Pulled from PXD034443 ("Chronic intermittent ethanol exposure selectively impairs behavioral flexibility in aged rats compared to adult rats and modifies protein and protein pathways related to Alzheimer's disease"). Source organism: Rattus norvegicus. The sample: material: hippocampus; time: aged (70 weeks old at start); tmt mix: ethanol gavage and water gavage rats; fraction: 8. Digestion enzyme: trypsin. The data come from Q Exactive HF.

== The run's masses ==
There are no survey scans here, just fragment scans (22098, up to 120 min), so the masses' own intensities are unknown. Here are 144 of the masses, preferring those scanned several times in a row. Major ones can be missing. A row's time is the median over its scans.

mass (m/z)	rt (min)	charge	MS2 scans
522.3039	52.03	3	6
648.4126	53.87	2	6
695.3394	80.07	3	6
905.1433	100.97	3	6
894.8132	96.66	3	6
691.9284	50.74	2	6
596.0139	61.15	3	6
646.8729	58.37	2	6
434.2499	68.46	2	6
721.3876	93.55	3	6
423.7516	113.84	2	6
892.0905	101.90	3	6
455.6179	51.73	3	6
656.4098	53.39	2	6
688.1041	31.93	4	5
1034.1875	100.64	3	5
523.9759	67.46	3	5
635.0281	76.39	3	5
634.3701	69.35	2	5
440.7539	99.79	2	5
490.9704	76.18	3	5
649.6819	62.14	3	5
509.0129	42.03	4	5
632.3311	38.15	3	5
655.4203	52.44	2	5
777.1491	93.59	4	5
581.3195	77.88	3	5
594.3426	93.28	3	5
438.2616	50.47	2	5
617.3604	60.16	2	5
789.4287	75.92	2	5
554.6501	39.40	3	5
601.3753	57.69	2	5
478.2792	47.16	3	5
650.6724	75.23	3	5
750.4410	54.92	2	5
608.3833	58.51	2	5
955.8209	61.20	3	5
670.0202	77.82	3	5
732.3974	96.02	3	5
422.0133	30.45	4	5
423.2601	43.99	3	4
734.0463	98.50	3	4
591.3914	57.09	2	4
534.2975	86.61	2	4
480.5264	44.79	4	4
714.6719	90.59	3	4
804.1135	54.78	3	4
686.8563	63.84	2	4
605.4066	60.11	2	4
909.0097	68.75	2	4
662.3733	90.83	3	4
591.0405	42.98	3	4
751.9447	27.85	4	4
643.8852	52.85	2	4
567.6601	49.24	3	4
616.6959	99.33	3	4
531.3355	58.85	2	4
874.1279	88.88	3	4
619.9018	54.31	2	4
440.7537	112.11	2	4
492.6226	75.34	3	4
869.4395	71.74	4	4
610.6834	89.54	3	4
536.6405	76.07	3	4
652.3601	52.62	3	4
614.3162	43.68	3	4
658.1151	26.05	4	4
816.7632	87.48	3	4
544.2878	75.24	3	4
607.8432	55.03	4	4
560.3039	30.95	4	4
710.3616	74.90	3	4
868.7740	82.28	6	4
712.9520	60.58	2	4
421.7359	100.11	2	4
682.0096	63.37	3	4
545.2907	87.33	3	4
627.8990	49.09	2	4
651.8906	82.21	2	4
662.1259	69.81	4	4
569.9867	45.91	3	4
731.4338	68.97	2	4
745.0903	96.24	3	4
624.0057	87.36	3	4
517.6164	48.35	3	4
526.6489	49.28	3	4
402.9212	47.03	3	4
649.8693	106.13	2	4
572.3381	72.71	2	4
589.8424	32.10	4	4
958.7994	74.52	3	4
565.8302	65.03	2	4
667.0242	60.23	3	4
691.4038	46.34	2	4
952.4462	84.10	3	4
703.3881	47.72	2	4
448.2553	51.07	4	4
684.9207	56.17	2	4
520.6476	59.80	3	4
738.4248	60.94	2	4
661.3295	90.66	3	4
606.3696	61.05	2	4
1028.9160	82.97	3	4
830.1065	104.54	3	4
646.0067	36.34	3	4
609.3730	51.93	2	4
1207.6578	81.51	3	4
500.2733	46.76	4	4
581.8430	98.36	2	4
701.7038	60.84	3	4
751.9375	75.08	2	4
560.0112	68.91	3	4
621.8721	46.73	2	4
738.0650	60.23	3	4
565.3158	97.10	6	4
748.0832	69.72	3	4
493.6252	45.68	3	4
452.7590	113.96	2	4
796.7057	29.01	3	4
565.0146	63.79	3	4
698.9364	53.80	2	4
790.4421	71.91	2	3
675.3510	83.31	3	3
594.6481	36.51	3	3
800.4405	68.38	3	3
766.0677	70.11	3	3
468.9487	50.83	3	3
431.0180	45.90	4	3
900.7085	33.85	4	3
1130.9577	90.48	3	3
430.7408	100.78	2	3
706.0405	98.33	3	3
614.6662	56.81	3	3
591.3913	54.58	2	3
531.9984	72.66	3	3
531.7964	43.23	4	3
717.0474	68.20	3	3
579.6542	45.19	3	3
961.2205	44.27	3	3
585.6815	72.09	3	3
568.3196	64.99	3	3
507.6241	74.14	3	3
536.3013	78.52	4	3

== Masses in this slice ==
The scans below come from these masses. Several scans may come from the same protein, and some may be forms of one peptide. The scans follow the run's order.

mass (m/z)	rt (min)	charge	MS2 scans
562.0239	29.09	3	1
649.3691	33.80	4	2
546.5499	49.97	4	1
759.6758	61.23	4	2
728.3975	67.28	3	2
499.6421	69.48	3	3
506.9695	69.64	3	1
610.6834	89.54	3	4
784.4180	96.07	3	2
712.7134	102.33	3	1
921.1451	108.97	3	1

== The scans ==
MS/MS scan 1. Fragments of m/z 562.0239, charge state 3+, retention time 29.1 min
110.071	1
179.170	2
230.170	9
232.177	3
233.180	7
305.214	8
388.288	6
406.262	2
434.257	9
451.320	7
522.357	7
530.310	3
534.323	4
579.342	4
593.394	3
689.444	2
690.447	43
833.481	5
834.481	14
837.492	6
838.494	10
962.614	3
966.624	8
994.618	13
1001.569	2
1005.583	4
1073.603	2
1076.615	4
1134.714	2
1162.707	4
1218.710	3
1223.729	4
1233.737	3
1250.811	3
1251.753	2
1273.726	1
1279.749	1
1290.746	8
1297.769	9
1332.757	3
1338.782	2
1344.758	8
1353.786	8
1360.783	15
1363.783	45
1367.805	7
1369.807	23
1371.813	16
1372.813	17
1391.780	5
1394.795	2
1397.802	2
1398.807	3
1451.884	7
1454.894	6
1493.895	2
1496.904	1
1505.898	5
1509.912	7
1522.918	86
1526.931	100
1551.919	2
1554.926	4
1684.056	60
Ion assignments:
y1+: 451.32
y2+: 522.36
y3+: 593.39
y4+: 690.45
y6+: 1250.81
b1+: 434.26
b3+: 994.62
b5+: 1162.71
b6+: 1233.74
a1+: 406.26
a2+: 534.32
a3+: 966.62
a5+: 1134.71
parent+: 1684.06
whole tag: 305.21
Match: [TMTpro]-EQK[TMTpro]PAAK[TMTpro]
Assignment confidence: 0.99

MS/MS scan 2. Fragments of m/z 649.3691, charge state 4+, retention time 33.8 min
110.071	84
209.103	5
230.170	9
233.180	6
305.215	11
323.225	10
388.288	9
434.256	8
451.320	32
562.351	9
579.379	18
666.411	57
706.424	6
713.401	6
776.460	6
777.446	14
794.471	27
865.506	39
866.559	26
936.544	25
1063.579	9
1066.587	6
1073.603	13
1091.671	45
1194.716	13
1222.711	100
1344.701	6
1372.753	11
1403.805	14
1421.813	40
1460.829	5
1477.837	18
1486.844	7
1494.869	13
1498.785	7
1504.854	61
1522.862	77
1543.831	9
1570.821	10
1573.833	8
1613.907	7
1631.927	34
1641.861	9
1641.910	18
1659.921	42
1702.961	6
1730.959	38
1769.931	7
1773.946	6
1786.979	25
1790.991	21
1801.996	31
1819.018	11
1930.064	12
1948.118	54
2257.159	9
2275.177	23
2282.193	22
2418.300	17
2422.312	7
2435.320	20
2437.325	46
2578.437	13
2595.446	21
Ion assignments:
y1+: 451.32
y2+: 579.38
y3+: 666.41
y4+: 794.47
y5+: 865.51
y6+: 936.54
y7+: 1073.60
y10+: 1372.75
b1+: 434.26
b2+: 866.56
b4+: 1091.67
b5+: 1222.71
y2-NH3+: 562.35
y4-H2O+: 776.46
y4-NH3+: 777.45
b14-H2O++: 1063.58
a5+: 1194.72
internal HA: 209.10
immonium H: 110.07
whole tag: 305.22
Match: [TMTpro]-EK[TMTpro]PQMPTTHAAQSQK[TMTpro]
Assignment confidence: 0.99

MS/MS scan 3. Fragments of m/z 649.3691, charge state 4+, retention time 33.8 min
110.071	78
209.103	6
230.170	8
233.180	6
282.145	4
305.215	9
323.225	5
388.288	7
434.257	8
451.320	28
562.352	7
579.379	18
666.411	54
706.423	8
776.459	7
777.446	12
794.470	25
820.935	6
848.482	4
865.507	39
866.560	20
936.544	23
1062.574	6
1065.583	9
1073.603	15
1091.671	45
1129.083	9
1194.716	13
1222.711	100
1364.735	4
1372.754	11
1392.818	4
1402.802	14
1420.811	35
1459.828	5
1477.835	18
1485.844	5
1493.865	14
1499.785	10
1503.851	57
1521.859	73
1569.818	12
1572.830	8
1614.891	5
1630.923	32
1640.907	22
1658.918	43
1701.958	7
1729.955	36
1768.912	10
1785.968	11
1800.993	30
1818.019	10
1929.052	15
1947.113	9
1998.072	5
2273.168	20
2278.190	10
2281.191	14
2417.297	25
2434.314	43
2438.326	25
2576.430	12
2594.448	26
The same precursor as scan 2 and at about the same time. The peaks in common include that scan's y1+, y2+, y3+, y4+, y5+, y6+, y7+ and y10+.
Ion assignments:
y1+: 451.32
y2+: 579.38
y3+: 666.41
y4+: 794.47
y5+: 865.51
y6+: 936.54
y7+: 1073.60
y10+: 1372.75
b1+: 434.26
b2+: 866.56
b4+: 1091.67
b5+: 1222.71
b7+: 1420.81
b8+: 1521.86
b9+: 1658.92
b10+: 1729.96
b11+: 1800.99
b12+: 1929.05
y2-NH3+: 562.35
y4-H2O+: 776.46
y4-NH3+: 777.45
y5-NH3+: 848.48
b7-H2O+: 1402.80
b8-H2O+: 1503.85
b9-H2O+: 1640.91
b13-H2O+: 1998.07
a5+: 1194.72
a7+: 1392.82
a8+: 1493.87
a9+: 1630.92
a10+: 1701.96
parent+: 2594.45
internal HA: 209.10
immonium H: 110.07
whole tag: 305.22
Match: [TMTpro]-EK[TMTpro]PQMPTTHAAQSQK[TMTpro]
Assignment confidence: 0.99

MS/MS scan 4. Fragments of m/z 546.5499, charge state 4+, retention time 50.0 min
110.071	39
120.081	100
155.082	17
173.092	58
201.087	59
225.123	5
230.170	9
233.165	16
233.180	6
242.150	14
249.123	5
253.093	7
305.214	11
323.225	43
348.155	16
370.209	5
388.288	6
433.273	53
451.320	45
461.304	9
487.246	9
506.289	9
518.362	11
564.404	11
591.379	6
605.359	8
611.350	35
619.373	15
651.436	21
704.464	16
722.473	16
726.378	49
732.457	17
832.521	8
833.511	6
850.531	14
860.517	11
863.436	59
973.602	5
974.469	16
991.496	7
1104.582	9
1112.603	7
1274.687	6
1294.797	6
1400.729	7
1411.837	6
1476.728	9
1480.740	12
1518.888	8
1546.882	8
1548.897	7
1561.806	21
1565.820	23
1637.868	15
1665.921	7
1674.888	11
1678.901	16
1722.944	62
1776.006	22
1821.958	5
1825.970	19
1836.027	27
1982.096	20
Ion assignments:
y1+: 451.32
y2+: 611.35
y3+: 726.38
y4+: 863.44
y5+: 991.50
y6+: 1104.58
y8+: 1274.69
y12+: 1678.90
y5-NH3+: 974.47
y5-H2O++: 487.25
y10-H2O+: 1400.73
immonium H: 110.07
immonium F: 120.08
whole tag: 305.21
Match: [TMTpro]-AEFLGSGLLQHDC[Carbamidomethyl]K[TMTpro]
Assignment confidence: 0.99

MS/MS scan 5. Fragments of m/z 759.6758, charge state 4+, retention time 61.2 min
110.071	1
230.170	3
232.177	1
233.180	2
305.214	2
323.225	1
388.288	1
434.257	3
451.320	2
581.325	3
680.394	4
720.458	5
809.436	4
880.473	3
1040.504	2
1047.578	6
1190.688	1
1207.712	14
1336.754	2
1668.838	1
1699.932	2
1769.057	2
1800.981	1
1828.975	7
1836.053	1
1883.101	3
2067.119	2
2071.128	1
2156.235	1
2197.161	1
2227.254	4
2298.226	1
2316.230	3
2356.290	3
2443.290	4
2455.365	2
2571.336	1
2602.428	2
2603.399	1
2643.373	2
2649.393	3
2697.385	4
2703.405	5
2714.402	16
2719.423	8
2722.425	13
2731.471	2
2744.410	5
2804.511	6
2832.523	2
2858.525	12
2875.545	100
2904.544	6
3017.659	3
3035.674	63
Ion assignments:
y1+: 451.32
y4+: 720.46
y8+: 1207.71
y9+: 1336.75
y10+: 1769.06
y11+: 1883.10
y14+: 2227.25
y15+: 2356.29
y16+: 2455.37
y17+: 2602.43
b1+: 434.26
b2+: 581.33
b3+: 680.39
b4+: 809.44
b5+: 880.47
b6+: 1040.50
b9+: 1699.93
b10+: 1828.98
b14+: 2316.23
y8-NH3+: 1190.69
b14-H2O+: 2298.23
a10+: 1800.98
parent+: 3035.67
whole tag: 305.21
Match: [TMTpro]-EFVEAC[Carbamidomethyl]LNK[TMTpro]EPSFRPTAK[TMTpro]
Assignment confidence: 0.99

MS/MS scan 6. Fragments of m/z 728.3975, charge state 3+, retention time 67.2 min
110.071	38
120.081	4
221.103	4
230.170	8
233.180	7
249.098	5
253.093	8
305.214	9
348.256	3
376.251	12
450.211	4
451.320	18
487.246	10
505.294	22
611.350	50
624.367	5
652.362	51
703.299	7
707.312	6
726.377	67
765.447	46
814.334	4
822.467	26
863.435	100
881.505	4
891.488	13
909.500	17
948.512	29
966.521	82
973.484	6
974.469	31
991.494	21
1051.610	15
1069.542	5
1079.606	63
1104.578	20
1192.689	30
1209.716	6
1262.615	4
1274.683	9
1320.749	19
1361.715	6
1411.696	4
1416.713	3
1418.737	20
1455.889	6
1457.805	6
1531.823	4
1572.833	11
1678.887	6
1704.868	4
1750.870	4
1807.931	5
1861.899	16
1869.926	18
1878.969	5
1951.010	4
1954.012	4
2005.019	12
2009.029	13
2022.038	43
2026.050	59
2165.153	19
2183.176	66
The same neutral mass as scan 4, at another charge, but 17 min later. Recurring here: that scan's y1+, y2+, y3+, y4+, y5+, y6+, y8+ and y12+.
Ion assignments:
y1+: 451.32
y2+: 611.35
y3+: 726.38
y4+: 863.44
y5+: 991.49
y6+: 1104.58
y8+: 1274.68
y9+: 1361.72
y10+: 1418.74
y11+: 1531.82
y12+: 1678.89
y13+: 1807.93
b1+: 376.25
b2+: 505.29
b3+: 652.36
b4+: 765.45
b5+: 822.47
b6+: 909.50
b7+: 966.52
b8+: 1079.61
b9+: 1192.69
b10+: 1320.75
b11+: 1457.81
b12+: 1572.83
y5-H2O+: 973.48
y5-NH3+: 974.47
y5-H2O++: 487.25
b6-H2O+: 891.49
b7-H2O+: 948.51
a1+: 348.26
a3+: 624.37
a6+: 881.51
a8+: 1051.61
parent+: 2183.18
internal HD: 253.09
immonium H: 110.07
immonium F: 120.08
whole tag: 305.21
Match: [TMTpro]-AEFLGSGLLQHDC[Carbamidomethyl]K[TMTpro]
Assignment confidence: 0.99

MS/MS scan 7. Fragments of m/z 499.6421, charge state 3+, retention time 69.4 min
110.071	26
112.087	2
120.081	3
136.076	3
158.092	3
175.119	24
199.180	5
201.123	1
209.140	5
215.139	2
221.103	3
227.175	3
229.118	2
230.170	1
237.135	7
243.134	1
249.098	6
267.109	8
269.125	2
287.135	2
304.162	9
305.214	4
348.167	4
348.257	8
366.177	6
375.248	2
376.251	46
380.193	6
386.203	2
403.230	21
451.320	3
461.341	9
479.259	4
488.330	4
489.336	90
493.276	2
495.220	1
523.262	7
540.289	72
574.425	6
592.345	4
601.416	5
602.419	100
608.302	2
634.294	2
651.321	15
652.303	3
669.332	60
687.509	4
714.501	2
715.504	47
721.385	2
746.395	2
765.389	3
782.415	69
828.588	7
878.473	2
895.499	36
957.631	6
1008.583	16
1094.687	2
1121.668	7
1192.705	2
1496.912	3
Ion assignments:
y1+: 175.12
y2+: 304.16
y3+: 403.23
y4+: 540.29
y5+: 669.33
y6+: 782.42
y7+: 895.50
y8+: 1008.58
y9+: 1121.67
b1+: 376.25
b2+: 489.34
b3+: 602.42
b4+: 715.50
b5+: 828.59
b6+: 957.63
b7+: 1094.69
y1-NH3+: 158.09
y2-NH3+: 287.14
y3-NH3+: 386.20
y4-NH3+: 523.26
y5-H2O+: 651.32
y5-NH3+: 652.30
y6-NH3+: 765.39
y7-NH3+: 878.47
a1+: 348.26
a2+: 461.34
a3+: 574.43
a4+: 687.51
parent+: 1496.91
internal IL-CO: 199.18
internal VE-CO: 201.12
internal HV-CO: 209.14
internal LE-CO: 215.14
internal IL: 227.18
internal VE: 229.12
internal HV: 237.14
internal LE: 243.13
internal EH-H2O: 249.10
internal EH: 267.11
internal EHV-H2O: 348.17
internal EHV: 366.18
internal LEH: 380.19
internal LEHV: 479.26
internal LLEH: 493.28
internal EHVE: 495.22
immonium H: 110.07
immonium R-NH3: 112.09
whole tag: 305.21
Match: [TMTpro]-AILLLEHVER
Assignment confidence: 0.99

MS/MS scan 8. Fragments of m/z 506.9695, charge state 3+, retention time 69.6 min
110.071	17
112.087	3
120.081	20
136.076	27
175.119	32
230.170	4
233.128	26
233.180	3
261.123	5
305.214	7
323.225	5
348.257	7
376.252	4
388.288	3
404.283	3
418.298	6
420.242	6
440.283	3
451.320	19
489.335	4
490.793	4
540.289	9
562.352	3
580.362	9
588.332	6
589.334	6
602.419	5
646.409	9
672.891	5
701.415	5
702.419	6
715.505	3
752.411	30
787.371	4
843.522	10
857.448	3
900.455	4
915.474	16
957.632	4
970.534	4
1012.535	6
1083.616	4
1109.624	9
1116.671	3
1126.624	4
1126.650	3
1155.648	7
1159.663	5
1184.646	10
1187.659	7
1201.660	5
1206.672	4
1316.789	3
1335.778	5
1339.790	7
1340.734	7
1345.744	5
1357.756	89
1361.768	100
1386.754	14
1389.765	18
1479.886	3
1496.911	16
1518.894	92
Ion assignments:
y1+: 175.12
y4+: 540.29
b1+: 376.25
b2+: 489.34
b3+: 602.42
b4+: 715.51
b7+: 1116.67
b9++: 672.89
y6-NH3+: 787.37
y7-NH3+: 900.46
y9-NH3+: 1126.62
a1+: 348.26
parent+: 1518.89
immonium H: 110.07
immonium R-NH3: 112.09
whole tag: 305.21
Match: [TMTpro]-AILLLEHVER with a sodium ion in place of a proton (+21.982 Da) (unlocalised)
Assignment confidence: 0.40

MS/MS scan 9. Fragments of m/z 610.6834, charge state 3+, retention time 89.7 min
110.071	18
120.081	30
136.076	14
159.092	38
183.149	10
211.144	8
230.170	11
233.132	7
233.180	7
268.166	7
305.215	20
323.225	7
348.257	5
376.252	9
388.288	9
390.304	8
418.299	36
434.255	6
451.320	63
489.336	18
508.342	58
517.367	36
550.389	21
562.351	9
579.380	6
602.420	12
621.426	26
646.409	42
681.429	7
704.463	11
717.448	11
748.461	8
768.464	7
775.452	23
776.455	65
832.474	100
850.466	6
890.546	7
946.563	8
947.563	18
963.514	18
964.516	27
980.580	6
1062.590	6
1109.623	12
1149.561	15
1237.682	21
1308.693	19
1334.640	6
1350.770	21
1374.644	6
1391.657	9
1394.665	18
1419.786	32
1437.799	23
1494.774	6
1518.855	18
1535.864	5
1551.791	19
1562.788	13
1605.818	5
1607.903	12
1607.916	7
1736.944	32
Ion assignments:
y1+: 451.32
y2+: 508.34
y3+: 621.43
y4+: 768.46
b1+: 376.25
b2+: 489.34
b3+: 602.42
b4+: 717.45
b5+: 832.47
b6+: 963.51
b7+: 1062.59
y4-CH4SO+: 704.46
a1+: 348.26
whole tag: 305.22
Match: [TMTpro]-AILDDMVM[Oxidation]LGK[TMTpro]
Assignment confidence: 0.99

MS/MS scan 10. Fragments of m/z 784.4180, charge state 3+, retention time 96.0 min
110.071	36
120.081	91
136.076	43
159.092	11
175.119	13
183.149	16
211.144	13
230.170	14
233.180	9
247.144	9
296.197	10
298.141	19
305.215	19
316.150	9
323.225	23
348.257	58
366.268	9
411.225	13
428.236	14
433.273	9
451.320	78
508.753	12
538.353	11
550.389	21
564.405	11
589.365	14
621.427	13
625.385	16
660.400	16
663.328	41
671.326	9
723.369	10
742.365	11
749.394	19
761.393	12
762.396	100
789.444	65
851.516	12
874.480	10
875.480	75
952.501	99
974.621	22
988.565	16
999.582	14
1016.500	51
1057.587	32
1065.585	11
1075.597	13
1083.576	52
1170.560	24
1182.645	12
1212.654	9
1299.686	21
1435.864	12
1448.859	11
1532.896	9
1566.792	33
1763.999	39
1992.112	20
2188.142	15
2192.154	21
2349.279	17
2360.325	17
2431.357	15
Ion assignments:
y1+: 175.12
y8+: 1016.50
y8++: 508.75
b1+: 433.27
b3+: 663.33
b4+: 762.40
b5+: 875.48
b6+: 988.57
b7+: 1075.60
y5-CH4SO+: 671.33
y6-CH4SO+: 742.37
y8-CH4SO+: 952.50
y9-CH4SO+: 1065.59
y10-CH4SO+: 1212.65
y11-CH4SO+: 1299.69
b7-H2O+: 1057.59
immonium H: 110.07
immonium F: 120.08
whole tag: 305.22
Match: [TMTpro]-QDDVLISFLPLAHM[Oxidation]FER
Assignment confidence: 0.99

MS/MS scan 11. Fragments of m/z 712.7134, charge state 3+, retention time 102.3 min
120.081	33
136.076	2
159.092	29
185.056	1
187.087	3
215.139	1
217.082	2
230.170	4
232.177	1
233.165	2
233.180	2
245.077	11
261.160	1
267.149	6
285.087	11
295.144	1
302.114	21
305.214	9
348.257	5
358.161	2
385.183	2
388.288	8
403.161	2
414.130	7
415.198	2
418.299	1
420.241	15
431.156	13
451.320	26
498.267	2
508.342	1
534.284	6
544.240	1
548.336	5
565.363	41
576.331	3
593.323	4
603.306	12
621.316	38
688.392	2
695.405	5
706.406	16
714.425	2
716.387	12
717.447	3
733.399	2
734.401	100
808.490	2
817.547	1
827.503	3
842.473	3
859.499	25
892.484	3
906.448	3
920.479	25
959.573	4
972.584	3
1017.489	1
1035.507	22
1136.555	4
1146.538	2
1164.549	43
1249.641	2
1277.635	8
Ion assignments:
y1+: 451.32
y2+: 565.36
y4+: 859.50
y5+: 972.58
b1+: 420.24
b2+: 534.28
b3+: 621.32
b4+: 734.40
b5+: 920.48
b6+: 1035.51
b7+: 1164.55
b8+: 1277.64
y2-NH3+: 548.34
y3-NH3+: 695.41
y4-NH3+: 842.47
b3-H2O+: 603.31
b4-H2O+: 716.39
b6-H2O+: 1017.49
b7-H2O+: 1146.54
a3+: 593.32
a4+: 706.41
a5+: 892.48
a7+: 1136.56
a8+: 1249.64
internal DE-CO: 217.08
internal LF-CO: 233.17
internal DE: 245.08
internal LF: 261.16
internal FF-CO: 267.15
internal FF: 295.14
internal WD: 302.11
internal DEL: 358.16
internal IWD: 415.20
internal WDE: 431.16
internal IWDE: 544.24
immonium F: 120.08
immonium W: 159.09
whole tag: 305.21
Match: [TMTpro]-N[Deamidated]NSIWDELFFNK[TMTpro]
Assignment confidence: 0.98

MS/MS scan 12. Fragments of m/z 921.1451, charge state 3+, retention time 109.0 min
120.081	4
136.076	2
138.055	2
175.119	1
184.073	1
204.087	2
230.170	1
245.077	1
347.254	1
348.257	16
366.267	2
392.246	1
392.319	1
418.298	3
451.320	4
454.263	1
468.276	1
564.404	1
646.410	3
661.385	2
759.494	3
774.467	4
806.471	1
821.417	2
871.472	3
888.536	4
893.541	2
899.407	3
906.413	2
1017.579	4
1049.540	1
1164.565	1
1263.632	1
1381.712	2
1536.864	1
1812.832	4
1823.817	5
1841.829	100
Ion assignments:
b1+: 418.30
b3+: 646.41
b4+: 759.49
b5+: 888.54
b6+: 1017.58
Match: [TMTpro]-IIDLEEAEDEIEDIQQEITVL
Assignment confidence: 0.90

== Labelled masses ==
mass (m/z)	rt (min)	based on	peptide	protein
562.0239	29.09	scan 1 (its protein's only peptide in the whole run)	[TMTpro]-EQK[TMTpro]PAAK[TMTpro]	Rpl6 (rests on one peptide)
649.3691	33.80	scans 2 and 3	[TMTpro]-EK[TMTpro]PQMPTTHAAQSQK[TMTpro]	Ubap2
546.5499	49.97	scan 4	[TMTpro]-AEFLGSGLLQHDC[Carbamidomethyl]K[TMTpro]	Acsl6
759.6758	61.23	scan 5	[TMTpro]-EFVEAC[Carbamidomethyl]LNK[TMTpro]EPSFRPTAK[TMTpro]	Stk24
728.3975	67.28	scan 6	[TMTpro]-AEFLGSGLLQHDC[Carbamidomethyl]K[TMTpro]	Acsl6
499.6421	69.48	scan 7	[TMTpro]-AILLLEHVER	Acsl6
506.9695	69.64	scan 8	[TMTpro]-AILLLEHVER plus a sodium ion in place of a proton (+21.982 Da), site not determined (only a guess)	Acsl6, if the peptide is right
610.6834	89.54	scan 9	[TMTpro]-AILDDMVM[Oxidation]LGK[TMTpro]	Acsl6
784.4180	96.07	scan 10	[TMTpro]-QDDVLISFLPLAHM[Oxidation]FER	a variant or close relative of Acsl6
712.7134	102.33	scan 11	[TMTpro]-N[Deamidated]NSIWDELFFNK[TMTpro]	Acsl6
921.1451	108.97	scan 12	[TMTpro]-IIDLEEAEDEIEDIQQEITVL	Stk24

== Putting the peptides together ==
- Scans 4, 6, 7, 9, 10 and 11: 5 peptides of Long-chain-fatty-acid--CoA ligase 6 (Acsl6, P33124) or of its close relatives. Scan 8 may belong here too.
- Scans 5 and 12: 2 peptides of Serine/threonine-protein kinase 24 (Stk24, B0LT89). These scans cover residues 54-74 and 249-266 of its 431 residues.